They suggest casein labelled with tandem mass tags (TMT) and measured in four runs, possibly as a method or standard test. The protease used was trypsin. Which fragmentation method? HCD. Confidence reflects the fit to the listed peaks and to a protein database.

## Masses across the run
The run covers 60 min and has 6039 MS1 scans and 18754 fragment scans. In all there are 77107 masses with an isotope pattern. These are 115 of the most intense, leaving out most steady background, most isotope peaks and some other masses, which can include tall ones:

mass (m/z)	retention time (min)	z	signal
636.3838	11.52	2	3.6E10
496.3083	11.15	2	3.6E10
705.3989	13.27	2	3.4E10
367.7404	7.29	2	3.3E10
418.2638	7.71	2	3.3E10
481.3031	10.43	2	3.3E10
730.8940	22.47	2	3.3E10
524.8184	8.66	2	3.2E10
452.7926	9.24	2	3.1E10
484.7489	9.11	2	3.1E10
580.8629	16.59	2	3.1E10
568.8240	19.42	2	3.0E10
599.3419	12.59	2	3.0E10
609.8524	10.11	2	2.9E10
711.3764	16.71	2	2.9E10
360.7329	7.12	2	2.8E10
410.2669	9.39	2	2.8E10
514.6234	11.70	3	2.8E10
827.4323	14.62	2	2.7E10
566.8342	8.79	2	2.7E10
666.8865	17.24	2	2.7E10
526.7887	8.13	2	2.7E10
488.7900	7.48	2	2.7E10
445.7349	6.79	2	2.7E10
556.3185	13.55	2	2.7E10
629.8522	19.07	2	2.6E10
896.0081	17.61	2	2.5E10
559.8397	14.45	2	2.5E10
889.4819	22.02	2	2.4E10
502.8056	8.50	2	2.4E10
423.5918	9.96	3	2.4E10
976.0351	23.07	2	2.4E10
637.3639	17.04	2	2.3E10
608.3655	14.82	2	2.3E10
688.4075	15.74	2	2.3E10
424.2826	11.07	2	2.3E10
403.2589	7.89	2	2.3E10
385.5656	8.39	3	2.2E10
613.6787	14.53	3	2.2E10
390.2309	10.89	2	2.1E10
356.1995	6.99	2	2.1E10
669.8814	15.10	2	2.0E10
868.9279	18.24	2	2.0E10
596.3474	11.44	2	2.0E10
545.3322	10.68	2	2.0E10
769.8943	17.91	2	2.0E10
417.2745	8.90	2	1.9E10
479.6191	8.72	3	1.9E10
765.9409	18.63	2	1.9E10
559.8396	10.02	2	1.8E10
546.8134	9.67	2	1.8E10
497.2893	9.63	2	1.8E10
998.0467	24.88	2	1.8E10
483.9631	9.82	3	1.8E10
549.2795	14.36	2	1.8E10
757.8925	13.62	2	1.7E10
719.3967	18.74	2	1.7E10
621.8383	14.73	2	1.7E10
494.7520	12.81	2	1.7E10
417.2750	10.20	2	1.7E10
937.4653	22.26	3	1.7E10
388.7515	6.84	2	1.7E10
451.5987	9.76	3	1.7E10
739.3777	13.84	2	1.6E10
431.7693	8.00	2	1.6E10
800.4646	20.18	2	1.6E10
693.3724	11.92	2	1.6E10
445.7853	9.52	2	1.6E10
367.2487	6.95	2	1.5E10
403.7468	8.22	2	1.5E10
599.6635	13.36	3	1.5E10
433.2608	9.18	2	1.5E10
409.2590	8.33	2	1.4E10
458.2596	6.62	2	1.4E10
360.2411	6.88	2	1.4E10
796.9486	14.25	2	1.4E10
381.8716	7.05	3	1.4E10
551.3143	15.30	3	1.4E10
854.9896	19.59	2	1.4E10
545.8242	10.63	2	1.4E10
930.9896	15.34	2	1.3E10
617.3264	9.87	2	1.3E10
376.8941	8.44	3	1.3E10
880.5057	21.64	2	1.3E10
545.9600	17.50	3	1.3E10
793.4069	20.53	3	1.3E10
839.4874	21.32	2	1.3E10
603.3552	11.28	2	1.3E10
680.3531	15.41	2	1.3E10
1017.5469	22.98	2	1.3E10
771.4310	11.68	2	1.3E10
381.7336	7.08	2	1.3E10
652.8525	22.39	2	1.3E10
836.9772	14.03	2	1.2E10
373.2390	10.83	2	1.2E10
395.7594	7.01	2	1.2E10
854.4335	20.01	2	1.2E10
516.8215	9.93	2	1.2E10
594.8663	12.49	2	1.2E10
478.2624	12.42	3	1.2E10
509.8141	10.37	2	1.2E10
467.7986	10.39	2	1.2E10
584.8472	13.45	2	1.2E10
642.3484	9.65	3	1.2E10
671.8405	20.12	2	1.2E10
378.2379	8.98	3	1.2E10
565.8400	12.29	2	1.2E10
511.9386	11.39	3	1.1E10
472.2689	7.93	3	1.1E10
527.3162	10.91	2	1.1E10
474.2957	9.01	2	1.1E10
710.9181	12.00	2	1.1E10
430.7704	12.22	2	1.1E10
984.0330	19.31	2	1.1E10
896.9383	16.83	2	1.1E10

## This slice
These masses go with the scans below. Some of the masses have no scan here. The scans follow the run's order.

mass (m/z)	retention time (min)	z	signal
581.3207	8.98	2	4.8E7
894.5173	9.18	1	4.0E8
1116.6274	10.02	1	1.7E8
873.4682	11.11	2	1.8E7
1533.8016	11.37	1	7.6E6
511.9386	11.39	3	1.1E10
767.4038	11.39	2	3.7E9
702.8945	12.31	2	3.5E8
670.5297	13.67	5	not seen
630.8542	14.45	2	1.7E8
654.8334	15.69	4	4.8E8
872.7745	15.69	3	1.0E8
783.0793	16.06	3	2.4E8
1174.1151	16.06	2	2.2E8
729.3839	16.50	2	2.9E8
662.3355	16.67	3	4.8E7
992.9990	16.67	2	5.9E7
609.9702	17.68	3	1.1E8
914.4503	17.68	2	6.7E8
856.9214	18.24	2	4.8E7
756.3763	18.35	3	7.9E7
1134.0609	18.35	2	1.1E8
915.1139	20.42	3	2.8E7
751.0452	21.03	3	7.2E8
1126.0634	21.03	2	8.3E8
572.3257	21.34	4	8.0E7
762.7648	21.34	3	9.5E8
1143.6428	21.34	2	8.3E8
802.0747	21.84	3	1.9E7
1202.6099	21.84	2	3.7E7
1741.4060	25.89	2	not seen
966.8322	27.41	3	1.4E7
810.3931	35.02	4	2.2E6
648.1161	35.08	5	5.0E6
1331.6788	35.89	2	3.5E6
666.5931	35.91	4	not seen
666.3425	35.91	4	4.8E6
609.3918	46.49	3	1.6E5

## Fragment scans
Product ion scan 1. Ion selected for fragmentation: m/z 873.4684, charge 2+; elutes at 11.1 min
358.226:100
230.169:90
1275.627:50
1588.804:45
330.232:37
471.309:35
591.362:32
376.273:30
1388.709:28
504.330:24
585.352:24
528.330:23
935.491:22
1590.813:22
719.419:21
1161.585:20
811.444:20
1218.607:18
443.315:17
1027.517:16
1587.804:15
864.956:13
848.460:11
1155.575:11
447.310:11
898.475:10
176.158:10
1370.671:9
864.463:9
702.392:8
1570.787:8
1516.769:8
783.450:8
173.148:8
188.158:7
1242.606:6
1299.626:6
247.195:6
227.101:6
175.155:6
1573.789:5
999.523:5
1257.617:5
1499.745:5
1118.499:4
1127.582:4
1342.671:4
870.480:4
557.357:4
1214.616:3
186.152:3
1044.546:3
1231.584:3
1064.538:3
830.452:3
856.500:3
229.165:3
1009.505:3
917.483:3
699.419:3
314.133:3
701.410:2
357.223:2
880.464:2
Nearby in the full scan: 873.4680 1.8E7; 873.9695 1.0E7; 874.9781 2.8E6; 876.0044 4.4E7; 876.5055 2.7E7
Ion assignments:
ion	m/z
y1	376.27
y2	447.31
y3	504.33
y4	591.36
y5	719.42
y6	848.46
y7	935.49
y8	1064.54
y9	1161.59
y10	1218.61
y11	1275.63
y12	1388.71
b1	358.23
b2	471.31
b3	528.33
b4	585.35
b6	811.44
b7	898.48
b8	1027.52
b9	1155.58
b10	1242.61
b11	1299.63
b12	1370.67
y5-H2O	701.41
y5-NH3	702.39
y6-H2O	830.45
y7-H2O	917.48
y11-H2O	1257.62
b7-H2O	880.46
b8-H2O	1009.51
a1	330.23
a2	443.32
a4	557.36
a6	783.45
a7	870.48
a8	999.52
a9	1127.58
a10	1214.62
a12	1342.67
precursor-H2O 2+	864.46
precursor-NH3 2+	864.96
int PE	227.10
int PES	314.13
tag ion	230.17
ID: (+229.16)-QIGGPESEQSGAK(+229.16) - 0.99

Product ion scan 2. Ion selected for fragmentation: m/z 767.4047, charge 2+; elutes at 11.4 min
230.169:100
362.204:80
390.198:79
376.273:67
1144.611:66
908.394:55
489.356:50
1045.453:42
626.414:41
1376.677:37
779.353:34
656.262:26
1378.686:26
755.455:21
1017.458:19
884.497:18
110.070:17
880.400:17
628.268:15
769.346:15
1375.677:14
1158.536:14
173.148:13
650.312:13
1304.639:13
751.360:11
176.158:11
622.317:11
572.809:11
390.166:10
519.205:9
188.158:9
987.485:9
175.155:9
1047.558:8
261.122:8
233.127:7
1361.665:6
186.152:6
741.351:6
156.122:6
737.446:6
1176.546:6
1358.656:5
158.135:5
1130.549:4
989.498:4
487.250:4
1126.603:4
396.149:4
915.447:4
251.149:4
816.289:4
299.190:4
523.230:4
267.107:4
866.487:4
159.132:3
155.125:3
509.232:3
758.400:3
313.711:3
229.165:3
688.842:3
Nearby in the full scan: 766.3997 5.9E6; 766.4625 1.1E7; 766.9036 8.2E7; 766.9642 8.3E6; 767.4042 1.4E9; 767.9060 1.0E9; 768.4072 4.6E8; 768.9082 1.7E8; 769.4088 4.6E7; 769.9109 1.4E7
Ion assignments:
ion	m/z
y1	376.27
y2	489.36
y3	626.41
y4	755.46
y5	884.50
y6	1047.56
y7	1144.61
y7 2+	572.81
b1	390.20
b2	487.25
b3	650.31
b4	779.35
b5	908.39
b6	1045.45
b6 2+	523.23
b7	1158.54
y4-H2O	737.45
y5-H2O	866.49
y7-H2O	1126.60
a1	362.20
a3	622.32
a4	751.36
a5	880.40
a6	1017.46
precursor-H2O 2+	758.40
int PY-CO	233.13
int HI	251.15
int PY	261.12
int EH	267.11
int PYE	390.17
int EEH	396.15
int EEHI	509.23
int PYEE	519.21
int PYEEH	656.26
int PYEEHI	769.35
imm H	110.07
tag ion	230.17
ID: (+229.16)-C(+57.02)PYEEHIK(+229.16) - 0.99

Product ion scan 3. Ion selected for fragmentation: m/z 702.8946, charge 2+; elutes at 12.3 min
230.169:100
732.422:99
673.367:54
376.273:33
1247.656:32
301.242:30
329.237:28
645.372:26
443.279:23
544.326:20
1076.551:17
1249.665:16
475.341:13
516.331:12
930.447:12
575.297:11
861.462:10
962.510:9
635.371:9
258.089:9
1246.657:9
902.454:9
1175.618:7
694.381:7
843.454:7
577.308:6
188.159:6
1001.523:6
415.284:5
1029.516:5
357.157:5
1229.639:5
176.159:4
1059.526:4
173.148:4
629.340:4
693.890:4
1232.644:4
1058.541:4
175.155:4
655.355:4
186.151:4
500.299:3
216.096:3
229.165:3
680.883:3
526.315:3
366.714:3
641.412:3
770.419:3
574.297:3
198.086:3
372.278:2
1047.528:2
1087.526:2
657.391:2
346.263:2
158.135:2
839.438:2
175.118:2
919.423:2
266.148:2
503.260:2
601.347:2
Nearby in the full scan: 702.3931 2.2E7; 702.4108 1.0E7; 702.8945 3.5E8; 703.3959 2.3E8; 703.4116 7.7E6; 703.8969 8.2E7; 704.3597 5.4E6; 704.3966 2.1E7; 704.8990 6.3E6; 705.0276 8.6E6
Ion assignments:
ion	m/z
y1	376.27
y2	475.34
y3	635.37
y4	732.42
y4 2+	366.71
y5	861.46
y6	962.51
y7	1076.55
b1	329.24
b2	443.28
b3	544.33
b4	673.37
b5	770.42
b6	930.45
b7	1029.52
y5-H2O	843.45
y7-H2O	1058.54
y7-NH3	1059.53
b3-H2O	526.32
b4-H2O	655.36
a1	301.24
a2	415.28
a3	516.33
a4	645.37
a6	902.45
a7	1001.52
precursor-H2O 2+	693.89
precursor-NH3 2+	694.38
int NT-H2O	198.09
int NT	216.10
int PC(+57.02)	258.09
int PC(+57.02)V	357.16
tag ion	230.17
ID: (+229.16)-VNTEPC(+57.02)VK(+229.16) - 0.99

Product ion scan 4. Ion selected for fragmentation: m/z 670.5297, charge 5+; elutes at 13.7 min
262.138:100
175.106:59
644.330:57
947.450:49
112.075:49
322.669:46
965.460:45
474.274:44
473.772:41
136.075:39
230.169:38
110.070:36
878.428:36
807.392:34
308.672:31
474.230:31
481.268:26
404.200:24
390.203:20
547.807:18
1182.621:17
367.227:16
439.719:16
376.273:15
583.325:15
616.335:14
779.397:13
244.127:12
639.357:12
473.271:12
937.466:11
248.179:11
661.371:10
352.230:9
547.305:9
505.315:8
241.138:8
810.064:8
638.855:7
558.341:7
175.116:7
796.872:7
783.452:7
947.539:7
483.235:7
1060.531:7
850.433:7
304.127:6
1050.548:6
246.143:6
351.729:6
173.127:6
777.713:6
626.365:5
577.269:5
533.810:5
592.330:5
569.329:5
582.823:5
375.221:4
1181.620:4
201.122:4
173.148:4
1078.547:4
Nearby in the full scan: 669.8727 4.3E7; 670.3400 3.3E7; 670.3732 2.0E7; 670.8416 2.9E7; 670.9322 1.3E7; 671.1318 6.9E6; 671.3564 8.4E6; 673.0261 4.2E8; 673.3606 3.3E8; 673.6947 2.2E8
Ion assignments:
ion	m/z
y1	376.27
y2	505.32
b1	367.23
b6 2+	483.24
b11 2+	796.87
b12 3+	577.27
b6-H2O 2+	474.23
imm H	110.07
tag ion	230.17
ID: (+229.16)-HFAENHPEC(+57.02)LQHVAVSSGSGQNDLEK(+229.16) - 0.60

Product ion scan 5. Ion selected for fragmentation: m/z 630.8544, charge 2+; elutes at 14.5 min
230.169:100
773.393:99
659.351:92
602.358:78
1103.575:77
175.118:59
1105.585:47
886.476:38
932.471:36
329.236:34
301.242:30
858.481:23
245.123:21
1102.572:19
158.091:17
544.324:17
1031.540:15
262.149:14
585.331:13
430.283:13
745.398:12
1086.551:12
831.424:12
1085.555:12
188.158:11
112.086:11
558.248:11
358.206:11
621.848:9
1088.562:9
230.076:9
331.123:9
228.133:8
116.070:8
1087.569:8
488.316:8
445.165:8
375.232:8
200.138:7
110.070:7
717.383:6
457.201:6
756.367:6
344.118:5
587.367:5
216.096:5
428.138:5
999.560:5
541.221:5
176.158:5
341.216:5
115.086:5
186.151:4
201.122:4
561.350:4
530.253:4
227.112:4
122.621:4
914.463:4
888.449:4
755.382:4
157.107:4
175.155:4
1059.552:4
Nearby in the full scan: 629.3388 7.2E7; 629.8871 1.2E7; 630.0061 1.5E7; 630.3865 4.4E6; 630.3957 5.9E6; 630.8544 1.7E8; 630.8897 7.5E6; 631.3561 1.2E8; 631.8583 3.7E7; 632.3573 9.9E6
Ion assignments:
ion	m/z
y1	175.12
y2	262.15
y3	375.23
y4	488.32
y5	602.36
y6	717.38
y7	831.42
y8	932.47
b1	329.24
b2	430.28
b3	544.32
b4	659.35
b5	773.39
b6	886.48
b7	999.56
y1-H2O	157.11
y1-NH3	158.09
y2-NH3	245.12
y3-NH3	358.21
y5-NH3	585.33
y8-H2O	914.46
b5-H2O	755.38
b5-NH3	756.37
a1	301.24
a5	745.40
a6	858.48
precursor-H2O 2+	621.85
int NL-CO	200.14
int LS	201.12
int TN	216.10
int NL	228.13
int ND	230.08
int TND	331.12
int NLL	341.22
int NDN	344.12
int TNDN	445.17
int NDNL	457.20
imm R-NH3	112.09
tag ion	230.17
ID: (+229.16)-VTNDNLLSR - 0.99

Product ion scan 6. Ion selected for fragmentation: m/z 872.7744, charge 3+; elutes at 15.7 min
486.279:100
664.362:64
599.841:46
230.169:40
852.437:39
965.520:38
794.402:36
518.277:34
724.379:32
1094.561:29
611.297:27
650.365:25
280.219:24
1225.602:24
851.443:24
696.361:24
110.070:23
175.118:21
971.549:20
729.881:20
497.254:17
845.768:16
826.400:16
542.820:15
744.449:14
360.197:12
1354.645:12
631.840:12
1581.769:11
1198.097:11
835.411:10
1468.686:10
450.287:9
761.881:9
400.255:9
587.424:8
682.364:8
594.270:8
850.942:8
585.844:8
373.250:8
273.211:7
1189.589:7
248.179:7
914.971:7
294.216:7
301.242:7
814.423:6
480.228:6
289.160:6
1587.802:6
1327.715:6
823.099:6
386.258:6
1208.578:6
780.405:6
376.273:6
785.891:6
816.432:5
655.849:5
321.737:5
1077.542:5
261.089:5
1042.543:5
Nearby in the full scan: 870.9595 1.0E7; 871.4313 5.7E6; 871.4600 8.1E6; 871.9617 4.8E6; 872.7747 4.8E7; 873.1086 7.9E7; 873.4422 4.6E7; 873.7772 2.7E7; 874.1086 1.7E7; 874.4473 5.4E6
Ion assignments:
ion	m/z
y1	175.12
y2	289.16
y3	360.20
y4	497.25
y5	611.30
y6	724.38
y7	852.44
y8	965.52
y9	1094.56
y10	1225.60
y11	1354.65
y12	1468.69
y13	1581.77
b1	587.42
b1 2+	294.22
b5 2+	518.28
b7 2+	631.84
b8 2+	696.36
b9 2+	761.88
b10 2+	826.40
y4-NH3	480.23
y5-NH3	594.27
y7-NH3	835.41
y9-NH3	1077.54
y10-NH3	1208.58
b5-CH4SO	971.55
b8-CH4SO	1327.72
b10-CH4SO	1587.80
precursor-CH4SO 3+	851.44
int EM	261.09
imm H	110.07
tag ion	230.17
ID: (+229.16)-K(+229.16)M(+15.99)EGDLNEMEIQLNHANR - 0.99

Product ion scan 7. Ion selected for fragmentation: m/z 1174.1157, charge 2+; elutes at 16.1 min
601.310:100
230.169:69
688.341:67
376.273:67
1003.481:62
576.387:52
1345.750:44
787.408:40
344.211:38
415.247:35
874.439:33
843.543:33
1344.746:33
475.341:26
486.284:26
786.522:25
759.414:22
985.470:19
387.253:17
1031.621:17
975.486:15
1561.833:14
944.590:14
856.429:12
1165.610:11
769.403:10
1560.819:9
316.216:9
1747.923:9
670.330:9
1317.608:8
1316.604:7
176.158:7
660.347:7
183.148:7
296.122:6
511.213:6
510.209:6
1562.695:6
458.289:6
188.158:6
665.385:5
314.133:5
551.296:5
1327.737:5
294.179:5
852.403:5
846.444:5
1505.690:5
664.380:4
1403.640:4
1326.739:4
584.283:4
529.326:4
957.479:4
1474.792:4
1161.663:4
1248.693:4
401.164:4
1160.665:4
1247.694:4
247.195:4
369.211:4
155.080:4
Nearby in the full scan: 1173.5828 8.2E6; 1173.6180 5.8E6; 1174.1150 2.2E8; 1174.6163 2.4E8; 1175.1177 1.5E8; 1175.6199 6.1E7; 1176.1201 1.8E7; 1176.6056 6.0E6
Ion assignments:
ion	m/z
y1	376.27
y2	475.34
y3	576.39
y5	786.52
y6	843.54
y7	944.59
y8	1031.62
y9	1160.67
y10	1247.69
y11	1344.75
y13	1560.82
b1	344.21
b2	415.25
b3	486.28
b4	601.31
b5	688.34
b6	787.41
b7	874.44
b8	1003.48
b11	1316.60
b12	1403.64
y11-H2O	1326.74
b4-NH3	584.28
b5-H2O	670.33
b6-H2O	769.40
b7-H2O	856.43
b8-H2O	985.47
a1	316.22
a2	387.25
a3	458.29
a5	660.35
a6	759.41
a7	846.44
a8	975.49
precursor-NH3 2+	1165.61
int GP	155.08
int SEP-H2O	296.12
int SEP	314.13
int TGPI	369.21
int SEPS	401.16
tag ion	230.17
y9 isotope	1161.66
y10 isotope	1248.69
b11 isotope	1317.61
y11-H2O isotope	1327.74
y11 isotope	1345.75
y13 isotope	1561.83
ID: (+229.16)-NAADSVSEPSESTGPITVK(+229.16) - 0.99

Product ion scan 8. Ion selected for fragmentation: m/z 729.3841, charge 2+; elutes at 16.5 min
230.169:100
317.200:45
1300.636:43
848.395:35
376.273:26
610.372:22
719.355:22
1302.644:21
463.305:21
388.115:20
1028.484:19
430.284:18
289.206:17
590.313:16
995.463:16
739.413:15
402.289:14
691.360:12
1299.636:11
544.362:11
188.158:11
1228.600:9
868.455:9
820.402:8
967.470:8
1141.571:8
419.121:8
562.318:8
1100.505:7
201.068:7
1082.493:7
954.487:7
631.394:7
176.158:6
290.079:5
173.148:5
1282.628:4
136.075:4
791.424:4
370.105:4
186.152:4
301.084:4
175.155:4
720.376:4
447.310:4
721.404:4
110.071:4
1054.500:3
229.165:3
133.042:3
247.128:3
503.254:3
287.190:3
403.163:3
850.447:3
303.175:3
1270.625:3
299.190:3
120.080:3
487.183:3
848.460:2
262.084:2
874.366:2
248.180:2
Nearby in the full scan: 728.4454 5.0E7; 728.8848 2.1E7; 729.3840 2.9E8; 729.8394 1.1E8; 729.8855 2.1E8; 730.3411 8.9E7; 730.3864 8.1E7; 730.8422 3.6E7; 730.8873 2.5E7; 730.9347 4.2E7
Ion assignments:
ion	m/z
y1	376.27
y2	463.31
y3	610.37
y4	739.41
y5	868.46
y6	1028.48
y7	1141.57
b1	317.20
b2	430.28
b3	590.31
b4	719.36
b5	848.40
b6	995.46
b7	1082.49
y4-H2O	721.40
y5-H2O	850.45
a1	289.21
a2	402.29
a3	562.32
a4	691.36
a5	820.40
a6	967.47
a7	1054.50
precursor-H2O 2+	720.38
int C(+57.02)E-CO	262.08
int C(+57.02)E	290.08
int IC(+57.02)E	403.16
int C(+57.02)EE	419.12
imm F	120.08
imm C(cam)	133.04
tag ion	230.17
ID: (+229.16)-SIC(+57.02)EEFSK(+229.16) - 0.99

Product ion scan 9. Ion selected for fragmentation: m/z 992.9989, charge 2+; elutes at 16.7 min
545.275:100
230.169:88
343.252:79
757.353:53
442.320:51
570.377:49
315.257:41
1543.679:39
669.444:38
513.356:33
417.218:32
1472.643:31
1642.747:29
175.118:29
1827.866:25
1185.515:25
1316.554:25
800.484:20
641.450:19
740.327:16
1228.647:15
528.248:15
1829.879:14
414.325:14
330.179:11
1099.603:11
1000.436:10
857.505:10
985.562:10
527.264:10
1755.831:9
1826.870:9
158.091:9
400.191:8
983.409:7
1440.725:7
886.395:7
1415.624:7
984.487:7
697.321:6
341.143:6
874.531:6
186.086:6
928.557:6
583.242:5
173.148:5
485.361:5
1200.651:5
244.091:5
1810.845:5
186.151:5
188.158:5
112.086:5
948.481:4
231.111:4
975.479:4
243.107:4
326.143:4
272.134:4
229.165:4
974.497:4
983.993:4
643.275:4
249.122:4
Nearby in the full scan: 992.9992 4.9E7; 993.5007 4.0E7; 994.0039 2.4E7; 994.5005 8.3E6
Ion assignments:
ion	m/z
y1	175.12
y4	417.22
y5	545.28
y7	757.35
y8	886.40
y9	1000.44
y11	1185.52
y12	1316.55
y13	1415.62
y14	1472.64
y15	1543.68
y16	1642.75
b1	343.25
b2	442.32
b3	513.36
b4	570.38
b5	669.44
b6	800.48
b7	857.51
b8	985.56
b9	1099.60
b10	1228.65
b12	1440.73
y1-NH3	158.09
y4-NH3	400.19
y5-NH3	528.25
y6-NH3	643.28
y7-NH3	740.33
y9-NH3	983.41
a1	315.26
a2	414.33
a3	485.36
a5	641.45
a10	1200.65
precursor-H2O 2+	983.99
precursor-NH3 2+	984.49
int GQ	186.09
int QN	243.11
int NE	244.09
int NEP	341.14
int PDQGGQ	583.24
imm R-NH3	112.09
tag ion	230.17
ID: (+229.16)-LVAGVMGQNEPDQGGQR - 0.99

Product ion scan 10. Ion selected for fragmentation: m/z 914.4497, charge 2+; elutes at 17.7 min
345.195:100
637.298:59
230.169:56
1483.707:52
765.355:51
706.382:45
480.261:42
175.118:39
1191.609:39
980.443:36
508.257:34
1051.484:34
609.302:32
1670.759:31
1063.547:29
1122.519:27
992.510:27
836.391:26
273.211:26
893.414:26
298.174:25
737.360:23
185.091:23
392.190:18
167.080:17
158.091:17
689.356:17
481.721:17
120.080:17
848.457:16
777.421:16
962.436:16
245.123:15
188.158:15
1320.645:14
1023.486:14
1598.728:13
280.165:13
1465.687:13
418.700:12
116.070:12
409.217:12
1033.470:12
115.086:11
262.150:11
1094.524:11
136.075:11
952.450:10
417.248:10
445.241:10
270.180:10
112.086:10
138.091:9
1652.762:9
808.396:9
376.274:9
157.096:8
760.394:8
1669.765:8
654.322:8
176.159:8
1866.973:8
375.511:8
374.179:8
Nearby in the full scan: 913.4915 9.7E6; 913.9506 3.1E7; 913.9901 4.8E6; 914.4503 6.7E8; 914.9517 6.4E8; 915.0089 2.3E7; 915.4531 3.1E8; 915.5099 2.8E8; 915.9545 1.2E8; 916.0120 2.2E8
Ion assignments:
ion	m/z
y1	175.12
y2	262.15
y3	409.22
y6	706.38
y7	777.42
y8	848.46
y10	992.51
y11	1063.55
y12	1191.61
y13	1320.65
y14	1483.71
b1	345.20
b2	508.26
b3	637.30
b4	765.36
b5	836.39
b6	893.41
b7	980.44
b8	1051.48
b9	1122.52
y1-NH3	158.09
y2-NH3	245.12
y3-NH3	392.19
y6-NH3	689.36
y7-NH3	760.39
y14-H2O	1465.69
b7-H2O	962.44
b8-H2O	1033.47
a2	480.26
a3	609.30
a4	737.36
a5	808.40
a7	952.45
a8	1023.49
a9	1094.52
int PS-CO	157.10
int PS-H2O	167.08
int PS	185.09
int PSI-H2O	280.17
int PSI	298.17
int PSIF	445.24
imm R-NH3	112.09
imm F	120.08
imm Y	136.08
tag ion	230.17
ID: (+229.16)-DYEQAGSAAPSIFSR - 0.99

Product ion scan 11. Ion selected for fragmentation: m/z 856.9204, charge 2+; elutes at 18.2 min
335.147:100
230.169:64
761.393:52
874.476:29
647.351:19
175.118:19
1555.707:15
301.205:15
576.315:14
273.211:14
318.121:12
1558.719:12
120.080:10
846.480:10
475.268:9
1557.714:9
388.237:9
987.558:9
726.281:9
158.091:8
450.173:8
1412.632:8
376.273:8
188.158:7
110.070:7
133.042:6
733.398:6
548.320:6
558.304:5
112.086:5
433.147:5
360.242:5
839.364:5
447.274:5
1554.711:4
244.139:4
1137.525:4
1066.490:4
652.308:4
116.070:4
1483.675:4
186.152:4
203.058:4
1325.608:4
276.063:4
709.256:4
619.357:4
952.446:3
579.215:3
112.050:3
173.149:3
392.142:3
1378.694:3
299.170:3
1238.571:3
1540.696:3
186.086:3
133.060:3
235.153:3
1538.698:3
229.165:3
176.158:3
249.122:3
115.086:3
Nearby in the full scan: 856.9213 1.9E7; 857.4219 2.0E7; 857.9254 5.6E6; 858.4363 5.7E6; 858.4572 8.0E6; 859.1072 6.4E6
Ion assignments:
ion	m/z
y1	175.12
y2	335.15
y3	450.17
y4	579.22
y5	726.28
y6	839.36
y7	952.45
y8	1066.49
y9	1137.53
y10	1238.57
y11	1325.61
y12	1412.63
b1	301.21
b2	388.24
b3	475.27
b4	576.32
b5	647.35
b6	761.39
b7	874.48
b8	987.56
b11	1378.69
y1-NH3	158.09
y2-NH3	318.12
y3-NH3	433.15
y5-NH3	709.26
b4-H2O	558.30
a1	273.21
a2	360.24
a3	447.27
a4	548.32
a5	619.36
a6	733.40
a7	846.48
int AN	186.09
int DC(+57.02)	276.06
int ANL	299.17
int FED	392.14
imm R-NH3	112.09
imm F	120.08
imm C(cam)	133.04
tag ion	230.17
ID: (+229.16)-ASSTANLIFEDC(+57.02)R - 0.99

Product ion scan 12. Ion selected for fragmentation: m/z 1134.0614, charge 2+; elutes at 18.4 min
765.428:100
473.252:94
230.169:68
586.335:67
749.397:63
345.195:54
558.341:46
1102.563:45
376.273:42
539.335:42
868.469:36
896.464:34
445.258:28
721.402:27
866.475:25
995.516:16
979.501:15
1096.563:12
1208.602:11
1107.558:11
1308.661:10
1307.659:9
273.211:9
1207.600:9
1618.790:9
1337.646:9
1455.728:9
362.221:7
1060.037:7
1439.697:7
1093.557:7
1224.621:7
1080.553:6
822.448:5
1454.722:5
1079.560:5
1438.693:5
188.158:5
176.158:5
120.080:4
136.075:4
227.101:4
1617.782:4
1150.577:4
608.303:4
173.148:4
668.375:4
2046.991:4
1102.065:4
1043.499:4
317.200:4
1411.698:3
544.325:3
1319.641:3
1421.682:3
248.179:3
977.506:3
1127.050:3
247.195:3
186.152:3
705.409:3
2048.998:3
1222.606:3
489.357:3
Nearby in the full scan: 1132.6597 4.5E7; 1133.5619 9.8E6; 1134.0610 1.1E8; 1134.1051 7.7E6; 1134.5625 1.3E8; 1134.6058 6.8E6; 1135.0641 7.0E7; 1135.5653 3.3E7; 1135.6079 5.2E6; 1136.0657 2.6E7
Ion assignments:
ion	m/z
y1	376.27
y2	539.34
y3	668.38
y4	765.43
y5	866.48
y6	995.52
y7	1096.56
y8	1224.62
b1	345.20
b2	473.25
b3	586.34
b4	749.40
b5	896.46
b6	1043.50
y6-H2O	977.51
y8-NH3	1207.60
y9-CH4SO	1307.66
y10-CH4SO	1454.72
y11-CH4SO	1617.78
b6-CH4SO	979.50
b7-CH4SO	1107.56
b8-CH4SO	1208.60
b9-CH4SO	1337.65
b10-CH4SO	1438.69
a1	317.20
a2	445.26
a3	558.34
a4	721.40
a5	868.47
precursor-CH4SO 2+	1102.07
int PE	227.10
imm F	120.08
imm Y	136.08
tag ion	230.17
y9-CH4SO isotope	1308.66
b10-CH4SO isotope	1439.70
y10-CH4SO isotope	1455.73
ID: (+229.16)-DQIYFM(+15.99)QTETPEYK(+229.16) - 0.99

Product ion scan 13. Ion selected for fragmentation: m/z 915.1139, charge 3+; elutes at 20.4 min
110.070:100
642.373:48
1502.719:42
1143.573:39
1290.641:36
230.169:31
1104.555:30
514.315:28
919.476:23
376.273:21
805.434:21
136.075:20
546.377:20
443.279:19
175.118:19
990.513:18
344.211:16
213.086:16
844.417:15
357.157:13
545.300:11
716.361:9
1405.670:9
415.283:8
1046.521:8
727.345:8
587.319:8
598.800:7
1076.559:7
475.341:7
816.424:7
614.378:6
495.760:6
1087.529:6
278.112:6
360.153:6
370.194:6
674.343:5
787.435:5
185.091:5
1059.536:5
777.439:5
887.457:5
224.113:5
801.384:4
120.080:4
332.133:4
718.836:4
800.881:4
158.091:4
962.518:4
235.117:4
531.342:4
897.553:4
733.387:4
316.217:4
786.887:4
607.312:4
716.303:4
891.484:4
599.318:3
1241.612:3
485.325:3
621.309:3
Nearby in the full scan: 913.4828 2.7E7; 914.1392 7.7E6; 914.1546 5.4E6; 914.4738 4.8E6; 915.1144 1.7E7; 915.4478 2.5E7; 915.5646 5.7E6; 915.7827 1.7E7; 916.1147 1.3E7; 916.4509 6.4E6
Ion assignments:
ion	m/z
y1	175.12
y4	545.30
y5	674.34
y8	1046.52
y9	1143.57
y10	1290.64
y11	1405.67
y12	1502.72
b1	344.21
b2	443.28
b3	514.32
b4	642.37
b5	805.43
b6	919.48
b7	990.51
b8	1104.56
b9	1241.61
b9 2+	621.31
b11 2+	727.35
b12 2+	800.88
y1-NH3	158.09
b8-NH3	1087.53
b11-NH3 2+	718.84
a1	316.22
a2	415.28
a4	614.38
a5	777.44
a6	891.48
a7	962.52
a8	1076.56
int PD-CO	185.09
int PD	213.09
int HP	235.12
int YN	278.11
int PMQ	357.16
int PDF	360.15
int PDFPMQ	716.30
imm H	110.07
imm F	120.08
imm Y	136.08
tag ion	230.17
b12 2+ isotope	801.38
ID: (+229.16)-NVAQYNANHPDFPMQIEQLER - 0.99

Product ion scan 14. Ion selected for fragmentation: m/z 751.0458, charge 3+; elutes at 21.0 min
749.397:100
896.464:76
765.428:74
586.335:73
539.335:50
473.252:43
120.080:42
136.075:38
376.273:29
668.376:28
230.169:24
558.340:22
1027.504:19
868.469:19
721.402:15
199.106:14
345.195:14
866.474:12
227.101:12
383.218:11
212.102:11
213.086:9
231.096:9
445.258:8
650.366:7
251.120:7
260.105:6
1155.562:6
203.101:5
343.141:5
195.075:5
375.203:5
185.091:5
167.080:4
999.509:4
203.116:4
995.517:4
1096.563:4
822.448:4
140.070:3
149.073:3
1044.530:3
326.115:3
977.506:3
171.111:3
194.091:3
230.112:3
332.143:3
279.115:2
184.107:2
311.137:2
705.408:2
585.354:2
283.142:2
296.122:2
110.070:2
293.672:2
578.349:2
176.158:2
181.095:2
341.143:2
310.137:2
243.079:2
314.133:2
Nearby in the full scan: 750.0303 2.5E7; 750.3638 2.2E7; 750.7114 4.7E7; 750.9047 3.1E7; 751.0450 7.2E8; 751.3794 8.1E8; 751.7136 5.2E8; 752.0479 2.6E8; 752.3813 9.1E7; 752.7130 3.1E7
Relative to scan 12, this peptide measures about 15.99 Da lighter. Recurring here: that scan's b5, y1, y2, y3, y4, y5, y6 and y7. Moved by the same mass: that scan's b6 to 1027.50.
Ion assignments:
ion	m/z
y1	376.27
y2	539.34
y3	668.38
y4	765.43
y4 2+	383.22
y5	866.47
y6	995.52
y7	1096.56
b1	345.20
b2	473.25
b3	586.34
b4	749.40
b5	896.46
b6	1027.50
b7	1155.56
y3-H2O	650.37
y6-H2O	977.51
a2	445.26
a3	558.34
a4	721.40
a5	868.47
a6	999.51
int TP-CO	171.11
int TP-H2O	181.10
int TP	199.11
int TE-CO	203.10
int QT-H2O	212.10
int TE-H2O	213.09
int PE	227.10
int QT	230.11
int TE	231.10
int FM-CO	251.12
int MQ	260.11
int FM	279.12
int YF-CO	283.14
int YF	311.14
int TET-H2O	314.13
int TET	332.14
imm F	120.08
imm Y	136.08
tag ion	230.17
ID: (+229.16)-DQIYFMQTETPEYK(+229.16) - 0.99

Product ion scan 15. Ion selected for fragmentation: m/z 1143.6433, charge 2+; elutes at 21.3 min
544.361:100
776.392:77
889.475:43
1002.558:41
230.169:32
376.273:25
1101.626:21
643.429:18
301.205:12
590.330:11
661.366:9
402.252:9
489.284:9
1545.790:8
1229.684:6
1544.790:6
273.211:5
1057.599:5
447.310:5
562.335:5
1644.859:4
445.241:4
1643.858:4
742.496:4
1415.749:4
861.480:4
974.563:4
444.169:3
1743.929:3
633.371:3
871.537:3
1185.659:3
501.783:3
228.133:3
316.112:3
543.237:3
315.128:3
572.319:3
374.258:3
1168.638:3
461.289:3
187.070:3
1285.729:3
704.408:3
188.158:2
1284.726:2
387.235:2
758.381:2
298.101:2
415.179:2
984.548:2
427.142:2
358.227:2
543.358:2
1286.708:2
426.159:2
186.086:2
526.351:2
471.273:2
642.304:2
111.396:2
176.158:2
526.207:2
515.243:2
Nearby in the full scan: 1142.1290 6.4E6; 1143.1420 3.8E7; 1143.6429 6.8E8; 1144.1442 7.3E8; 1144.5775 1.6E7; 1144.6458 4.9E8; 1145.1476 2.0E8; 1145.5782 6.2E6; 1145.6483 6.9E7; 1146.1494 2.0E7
Ion assignments:
ion	m/z
y1	376.27
y2	447.31
y3	544.36
y4	643.43
y5	742.50
y6	871.54
y8	1057.60
y9	1185.66
y10	1284.73
b1	301.21
b2	402.25
b3	489.28
b4	590.33
b5	661.37
b6	776.39
b7	889.48
b8	1002.56
b9	1101.63
b10	1229.68
b11	1286.71
b12	1415.75
b13	1544.79
b14	1643.86
y3-H2O	526.35
y9-NH3	1168.64
b3-H2O	471.27
b4-H2O	572.32
b6-H2O	758.38
b8-H2O	984.55
a1	273.21
a2	374.26
a3	461.29
a4	562.34
a5	633.37
a7	861.48
a8	974.56
int QG	186.09
int AD	187.07
int VQ	228.13
int GEE-H2O	298.10
int QGE	315.13
int GEE	316.11
int GEEV	415.18
int QGEE	444.17
tag ion	230.17
y10 isotope	1285.73
b13 isotope	1545.79
b14 isotope	1644.86
ID: (+229.16)-ATSTADLLVQGEEVVPAK(+229.16) - 0.99

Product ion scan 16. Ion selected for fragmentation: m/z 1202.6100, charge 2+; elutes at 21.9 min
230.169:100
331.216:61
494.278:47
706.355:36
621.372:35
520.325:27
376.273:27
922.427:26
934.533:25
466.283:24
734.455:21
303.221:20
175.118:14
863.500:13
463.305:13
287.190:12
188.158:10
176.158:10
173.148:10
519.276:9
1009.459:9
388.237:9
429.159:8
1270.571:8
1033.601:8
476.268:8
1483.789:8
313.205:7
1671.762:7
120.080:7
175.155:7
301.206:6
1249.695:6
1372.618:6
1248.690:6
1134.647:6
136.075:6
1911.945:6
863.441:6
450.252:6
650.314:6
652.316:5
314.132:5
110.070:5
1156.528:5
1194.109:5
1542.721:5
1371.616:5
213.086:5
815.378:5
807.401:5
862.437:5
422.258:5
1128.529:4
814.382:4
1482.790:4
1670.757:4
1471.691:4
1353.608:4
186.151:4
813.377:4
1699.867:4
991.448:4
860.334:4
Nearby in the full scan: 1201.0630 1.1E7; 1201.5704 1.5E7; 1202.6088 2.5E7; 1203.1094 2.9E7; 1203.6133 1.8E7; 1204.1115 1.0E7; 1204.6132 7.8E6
Ion assignments:
ion	m/z
y1	376.27
y2	463.31
y3	520.33
y4	621.37
y5	734.46
y6	863.50
y7	934.53
y8	1033.60
y9	1134.65
y10	1248.69
y12	1482.79
b1	331.22
b2	494.28
b4	706.36
b5	807.40
b6	922.43
b7	1009.46
b8	1156.53
b9	1270.57
b10	1371.62
b13	1670.76
b2-H2O	476.27
b7-H2O	991.45
b10-H2O	1353.61
a1	303.22
a2	466.28
a8	1128.53
int PD	213.09
int PDT	314.13
int PDTD	429.16
imm F	120.08
imm Y	136.08
tag ion	230.17
y10 isotope	1249.70
b10 isotope	1372.62
y12 isotope	1483.79
b13 isotope	1671.76
ID: (+229.16)-TYPDTDSFNTVAEITGSK(+229.16) - 0.99

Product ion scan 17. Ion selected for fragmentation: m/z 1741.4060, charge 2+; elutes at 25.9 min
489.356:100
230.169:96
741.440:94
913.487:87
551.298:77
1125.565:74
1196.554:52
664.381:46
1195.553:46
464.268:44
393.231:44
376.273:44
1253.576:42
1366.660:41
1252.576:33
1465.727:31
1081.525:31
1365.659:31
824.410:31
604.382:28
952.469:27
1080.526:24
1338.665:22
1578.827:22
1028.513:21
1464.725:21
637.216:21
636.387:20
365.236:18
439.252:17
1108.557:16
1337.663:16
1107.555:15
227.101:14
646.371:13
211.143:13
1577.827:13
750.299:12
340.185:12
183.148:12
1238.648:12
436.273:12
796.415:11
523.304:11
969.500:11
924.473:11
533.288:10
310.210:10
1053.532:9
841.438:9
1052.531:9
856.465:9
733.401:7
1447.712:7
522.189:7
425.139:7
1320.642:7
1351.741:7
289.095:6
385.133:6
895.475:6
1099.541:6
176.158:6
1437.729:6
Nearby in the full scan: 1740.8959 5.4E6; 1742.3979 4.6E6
Ion assignments:
ion	m/z
y1	376.27
y2	489.36
y3	604.38
y4	741.44
y5	856.47
y6	913.49
y7	1028.51
y8	1125.57
y9	1238.65
y10	1351.74
y12	1577.83
b1	393.23
b2	464.27
b3	551.30
b4	664.38
b5	824.41
b6	952.47
b7	1080.53
b8	1195.55
b9	1252.58
b10	1365.66
b11	1464.73
y6-H2O	895.48
y8-H2O	1107.56
b3-H2O	533.29
b4-H2O	646.37
a1	365.24
a2	436.27
a3	523.30
a4	636.39
a5	796.42
a6	924.47
a7	1052.53
a10	1337.66
int PI-CO	183.15
int PI	211.14
int EP	227.10
int C(+57.02)Q	289.10
int IVP	310.21
int PEI	340.19
int PDGD	385.13
int DGDH	425.14
int PIVE	439.25
int PDGDH	522.19
int PDGDHD	637.22
tag ion	230.17
a7 isotope	1053.53
b7 isotope	1081.53
y8-H2O isotope	1108.56
b8 isotope	1196.55
b9 isotope	1253.58
a10 isotope	1338.67
b10 isotope	1366.66
b11 isotope	1465.73
y12 isotope	1578.83
ID: (+229.16)-YASIC(+57.02)QQN(+0.98)GIVPIVEPEILPDGDHDLK(+229.16) picked at isotope +2 - 0.90

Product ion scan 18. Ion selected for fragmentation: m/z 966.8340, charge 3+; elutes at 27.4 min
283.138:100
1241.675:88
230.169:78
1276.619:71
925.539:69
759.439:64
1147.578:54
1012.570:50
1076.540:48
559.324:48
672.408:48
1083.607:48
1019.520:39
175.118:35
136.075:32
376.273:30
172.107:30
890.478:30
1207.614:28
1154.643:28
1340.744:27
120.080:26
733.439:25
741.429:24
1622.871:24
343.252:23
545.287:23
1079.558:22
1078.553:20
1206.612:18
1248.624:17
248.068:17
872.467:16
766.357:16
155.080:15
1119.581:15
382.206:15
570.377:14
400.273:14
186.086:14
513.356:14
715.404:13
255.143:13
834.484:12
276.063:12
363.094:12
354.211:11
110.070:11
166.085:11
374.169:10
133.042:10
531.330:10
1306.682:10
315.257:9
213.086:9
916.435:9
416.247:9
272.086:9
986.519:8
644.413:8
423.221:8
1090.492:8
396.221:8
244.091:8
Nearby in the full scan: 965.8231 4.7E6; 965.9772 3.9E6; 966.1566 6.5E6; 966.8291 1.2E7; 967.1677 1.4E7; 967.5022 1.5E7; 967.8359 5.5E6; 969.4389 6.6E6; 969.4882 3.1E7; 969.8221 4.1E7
Ion assignments:
ion	m/z
y1	175.12
y6	715.40
y8	925.54
y9	1012.57
y10	1083.61
y11	1154.64
y12	1241.68
y13	1340.74
y16	1622.87
b1	343.25
b3	559.32
b4	672.41
b5	759.44
b6	890.48
b7	1019.52
b8	1076.54
b9	1147.58
b10	1276.62
b5-H2O	741.43
b6-H2O	872.47
a1	315.26
a3	531.33
a4	644.41
a9	1119.58
a10	1248.62
int PG	155.08
int GQ	186.09
int PGQ	283.14
int PGQV	382.21
int PLAN	396.22
tag ion	230.17
ID: (+229.16)-ISEISMEGAEPGQVSAASPLANLIER - 0.99

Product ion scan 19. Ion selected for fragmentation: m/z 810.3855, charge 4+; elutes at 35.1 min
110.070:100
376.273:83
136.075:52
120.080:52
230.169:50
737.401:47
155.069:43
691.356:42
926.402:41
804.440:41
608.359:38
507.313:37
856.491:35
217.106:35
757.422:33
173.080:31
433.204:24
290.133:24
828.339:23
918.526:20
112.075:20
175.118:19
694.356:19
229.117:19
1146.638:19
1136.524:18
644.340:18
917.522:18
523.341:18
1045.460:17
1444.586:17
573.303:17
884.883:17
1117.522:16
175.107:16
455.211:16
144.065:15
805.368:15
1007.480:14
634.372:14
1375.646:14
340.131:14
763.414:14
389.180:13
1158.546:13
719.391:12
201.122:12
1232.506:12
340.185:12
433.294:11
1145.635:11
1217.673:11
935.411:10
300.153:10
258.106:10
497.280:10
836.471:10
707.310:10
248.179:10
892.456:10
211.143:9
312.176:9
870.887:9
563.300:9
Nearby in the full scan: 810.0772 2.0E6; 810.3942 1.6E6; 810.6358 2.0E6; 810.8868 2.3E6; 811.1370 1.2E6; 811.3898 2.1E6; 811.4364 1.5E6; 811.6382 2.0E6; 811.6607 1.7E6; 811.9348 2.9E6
Ion assignments:
ion	m/z
y1	175.12
y2	312.18
y9	1045.46
y10	1158.55
b3	573.30
b4	644.34
b5	757.42
b6	856.49
b7 2+	497.28
int DAL	300.15
int GEFV	433.20
imm H	110.07
imm F	120.08
imm Y	136.08
tag ion	230.17
ID: (+229.16)-EVDALVHLYGLEDEHELGGEFVDEHR picked at isotope +2 - 0.85

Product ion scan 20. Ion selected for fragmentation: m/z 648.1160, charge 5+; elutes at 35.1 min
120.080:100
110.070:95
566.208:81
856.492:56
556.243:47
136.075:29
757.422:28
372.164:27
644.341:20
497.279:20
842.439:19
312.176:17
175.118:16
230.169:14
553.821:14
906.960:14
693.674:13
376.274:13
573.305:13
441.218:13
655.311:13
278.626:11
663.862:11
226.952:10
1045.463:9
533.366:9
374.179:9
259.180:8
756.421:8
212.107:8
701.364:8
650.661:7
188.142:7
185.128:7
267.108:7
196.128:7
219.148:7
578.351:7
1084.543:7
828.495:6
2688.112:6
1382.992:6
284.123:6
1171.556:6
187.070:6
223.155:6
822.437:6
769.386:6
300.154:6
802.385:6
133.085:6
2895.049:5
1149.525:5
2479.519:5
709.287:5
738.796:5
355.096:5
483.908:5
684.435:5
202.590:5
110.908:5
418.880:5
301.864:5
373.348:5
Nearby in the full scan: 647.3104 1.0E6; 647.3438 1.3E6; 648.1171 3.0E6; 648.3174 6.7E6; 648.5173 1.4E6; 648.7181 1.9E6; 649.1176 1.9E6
Ion assignments:
ion	m/z
y1	175.12
y2	312.18
y3	441.22
y4	556.24
y4 2+	278.63
y5	655.31
y6	802.39
y9	1045.46
b3	573.31
b4	644.34
b5	757.42
b6	856.49
b7 2+	497.28
b8 2+	553.82
b10 2+	663.86
b13 2+	842.44
b14 2+	906.96
b15 3+	650.66
b16 3+	693.67
b19 3+	769.39
y3-H2O 2+	212.11
a6	828.50
int AL	185.13
int DA	187.07
int EH	267.11
int DAL	300.15
imm H	110.07
imm F	120.08
imm Y	136.08
tag ion	230.17
ID: (+229.16)-EVDALVHLYGLEDEHELGGEFVDEHR - 0.99

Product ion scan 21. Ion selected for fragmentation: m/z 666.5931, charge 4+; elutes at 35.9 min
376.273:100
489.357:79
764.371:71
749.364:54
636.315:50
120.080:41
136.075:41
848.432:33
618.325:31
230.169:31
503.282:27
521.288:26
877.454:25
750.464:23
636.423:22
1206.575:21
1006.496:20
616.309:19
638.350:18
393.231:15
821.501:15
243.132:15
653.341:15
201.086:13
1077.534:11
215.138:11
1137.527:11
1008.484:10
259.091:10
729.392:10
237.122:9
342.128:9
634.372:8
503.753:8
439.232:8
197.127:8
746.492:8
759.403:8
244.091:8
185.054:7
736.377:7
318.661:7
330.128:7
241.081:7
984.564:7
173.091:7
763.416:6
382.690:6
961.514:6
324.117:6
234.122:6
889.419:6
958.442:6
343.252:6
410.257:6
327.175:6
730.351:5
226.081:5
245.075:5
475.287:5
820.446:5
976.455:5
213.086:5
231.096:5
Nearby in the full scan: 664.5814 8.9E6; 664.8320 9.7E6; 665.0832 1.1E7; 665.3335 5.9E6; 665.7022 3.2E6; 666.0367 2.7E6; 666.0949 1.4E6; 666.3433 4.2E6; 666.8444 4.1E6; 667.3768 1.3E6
Ion assignments:
ion	m/z
y1	376.27
y2	489.36
y3	636.42
y4	750.46
y5	821.50
y6	984.56
b1	393.23
b2	521.29
b3	636.32
b4	764.37
b5	877.45
b6	1006.50
b7	1077.53
b8	1206.58
b2-H2O	503.28
a4	736.38
int EA-CO	173.09
int EA	201.09
int ET-H2O	213.09
int LE-CO	215.14
int ET	231.10
int EE-H2O	241.08
int LE	243.13
int QD	244.09
int EE	259.09
int EAE	330.13
imm F	120.08
imm Y	136.08
tag ion	230.17
ID: (+229.16)-YQDQLEAEIEETYANFIK(+229.16) picked at isotope +1 - 0.99

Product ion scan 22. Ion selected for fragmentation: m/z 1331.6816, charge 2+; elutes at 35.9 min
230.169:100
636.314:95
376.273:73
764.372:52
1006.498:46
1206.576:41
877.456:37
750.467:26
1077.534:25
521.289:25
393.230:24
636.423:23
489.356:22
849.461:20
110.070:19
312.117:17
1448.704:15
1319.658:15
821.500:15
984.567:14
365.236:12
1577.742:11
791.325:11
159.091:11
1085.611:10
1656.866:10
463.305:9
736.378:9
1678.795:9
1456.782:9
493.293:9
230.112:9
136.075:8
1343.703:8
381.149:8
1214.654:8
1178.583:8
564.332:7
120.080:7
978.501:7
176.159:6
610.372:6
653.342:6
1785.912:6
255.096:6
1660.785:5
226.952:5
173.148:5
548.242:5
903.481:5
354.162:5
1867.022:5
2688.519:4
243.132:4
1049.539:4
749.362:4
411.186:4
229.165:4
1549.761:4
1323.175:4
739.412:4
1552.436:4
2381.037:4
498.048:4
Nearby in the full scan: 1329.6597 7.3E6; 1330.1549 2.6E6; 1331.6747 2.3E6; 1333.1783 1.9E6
Ion assignments:
ion	m/z
y1	376.27
y2	489.36
y3	636.42
y4	750.47
y5	821.50
y6	984.57
y7	1085.61
y8	1214.65
y9	1343.70
y10	1456.78
y12	1656.87
y13	1785.91
b1	393.23
b2	521.29
b3	636.31
b4	764.37
b5	877.46
b6	1006.50
b7	1077.53
b8	1206.58
b9	1319.66
b10	1448.70
b11	1577.74
b12	1678.80
b12-H2O	1660.79
a1	365.24
a2	493.29
a4	736.38
a5	849.46
a6	978.50
a7	1049.54
a8	1178.58
precursor-NH3 2+	1323.18
int LE	243.13
imm F	120.08
imm Y	136.08
tag ion	230.17
ID: (+229.16)-YQDQLEAEIEETYANFIK(+229.16) - 0.99

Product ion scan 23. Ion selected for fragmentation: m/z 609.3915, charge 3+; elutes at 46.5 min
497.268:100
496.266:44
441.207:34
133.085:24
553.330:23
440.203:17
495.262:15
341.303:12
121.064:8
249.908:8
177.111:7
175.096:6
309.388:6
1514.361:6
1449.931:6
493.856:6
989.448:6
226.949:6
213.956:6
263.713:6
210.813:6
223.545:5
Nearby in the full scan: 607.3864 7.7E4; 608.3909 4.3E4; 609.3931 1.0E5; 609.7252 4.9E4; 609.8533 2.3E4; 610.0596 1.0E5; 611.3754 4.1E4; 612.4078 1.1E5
Ion assignments: no assignments
ID: unknown

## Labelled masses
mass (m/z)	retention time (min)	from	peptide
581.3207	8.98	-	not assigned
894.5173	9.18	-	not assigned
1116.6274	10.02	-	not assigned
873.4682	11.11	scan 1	(+229.16)-QIGGPESEQSGAK(+229.16)
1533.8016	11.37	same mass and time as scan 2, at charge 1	(+229.16)-C(+57.02)PYEEHIK(+229.16)
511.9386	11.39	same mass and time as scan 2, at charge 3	(+229.16)-C(+57.02)PYEEHIK(+229.16)
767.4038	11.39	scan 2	(+229.16)-C(+57.02)PYEEHIK(+229.16)
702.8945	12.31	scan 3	(+229.16)-VNTEPC(+57.02)VK(+229.16)
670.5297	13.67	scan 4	(+229.16)-HFAENHPEC(+57.02)LQHVAVSSGSGQNDLEK(+229.16) (uncertain)
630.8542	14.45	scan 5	(+229.16)-VTNDNLLSR
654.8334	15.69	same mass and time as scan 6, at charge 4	(+229.16)-K(+229.16)M(+15.99)EGDLNEMEIQLNHANR
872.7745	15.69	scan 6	(+229.16)-K(+229.16)M(+15.99)EGDLNEMEIQLNHANR
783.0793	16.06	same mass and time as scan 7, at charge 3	(+229.16)-NAADSVSEPSESTGPITVK(+229.16)
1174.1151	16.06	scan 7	(+229.16)-NAADSVSEPSESTGPITVK(+229.16)
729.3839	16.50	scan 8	(+229.16)-SIC(+57.02)EEFSK(+229.16)
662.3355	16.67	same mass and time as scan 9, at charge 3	(+229.16)-LVAGVMGQNEPDQGGQR
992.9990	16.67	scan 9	(+229.16)-LVAGVMGQNEPDQGGQR
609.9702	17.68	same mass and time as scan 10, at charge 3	(+229.16)-DYEQAGSAAPSIFSR
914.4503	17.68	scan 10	(+229.16)-DYEQAGSAAPSIFSR
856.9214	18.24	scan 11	(+229.16)-ASSTANLIFEDC(+57.02)R
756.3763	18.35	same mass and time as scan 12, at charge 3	(+229.16)-DQIYFM(+15.99)QTETPEYK(+229.16)
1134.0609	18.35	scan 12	(+229.16)-DQIYFM(+15.99)QTETPEYK(+229.16)
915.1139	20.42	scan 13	(+229.16)-NVAQYNANHPDFPMQIEQLER
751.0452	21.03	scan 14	(+229.16)-DQIYFMQTETPEYK(+229.16)
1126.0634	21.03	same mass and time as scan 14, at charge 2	(+229.16)-DQIYFMQTETPEYK(+229.16)
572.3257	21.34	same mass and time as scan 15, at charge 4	(+229.16)-ATSTADLLVQGEEVVPAK(+229.16)
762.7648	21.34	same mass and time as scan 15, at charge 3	(+229.16)-ATSTADLLVQGEEVVPAK(+229.16)
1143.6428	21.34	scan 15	(+229.16)-ATSTADLLVQGEEVVPAK(+229.16)
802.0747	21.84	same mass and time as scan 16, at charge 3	(+229.16)-TYPDTDSFNTVAEITGSK(+229.16)
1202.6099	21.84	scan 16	(+229.16)-TYPDTDSFNTVAEITGSK(+229.16)
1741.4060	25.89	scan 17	(+229.16)-YASIC(+57.02)QQN(+0.98)GIVPIVEPEILPDGDHDLK(+229.16) picked at isotope +2
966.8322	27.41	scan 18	(+229.16)-ISEISMEGAEPGQVSAASPLANLIER
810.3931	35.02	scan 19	(+229.16)-EVDALVHLYGLEDEHELGGEFVDEHR picked at isotope +2
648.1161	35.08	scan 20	(+229.16)-EVDALVHLYGLEDEHELGGEFVDEHR
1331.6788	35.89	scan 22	(+229.16)-YQDQLEAEIEETYANFIK(+229.16)
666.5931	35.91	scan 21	(+229.16)-YQDQLEAEIEETYANFIK(+229.16) picked at isotope +1
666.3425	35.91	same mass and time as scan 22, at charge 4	(+229.16)-YQDQLEAEIEETYANFIK(+229.16)
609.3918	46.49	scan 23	not assigned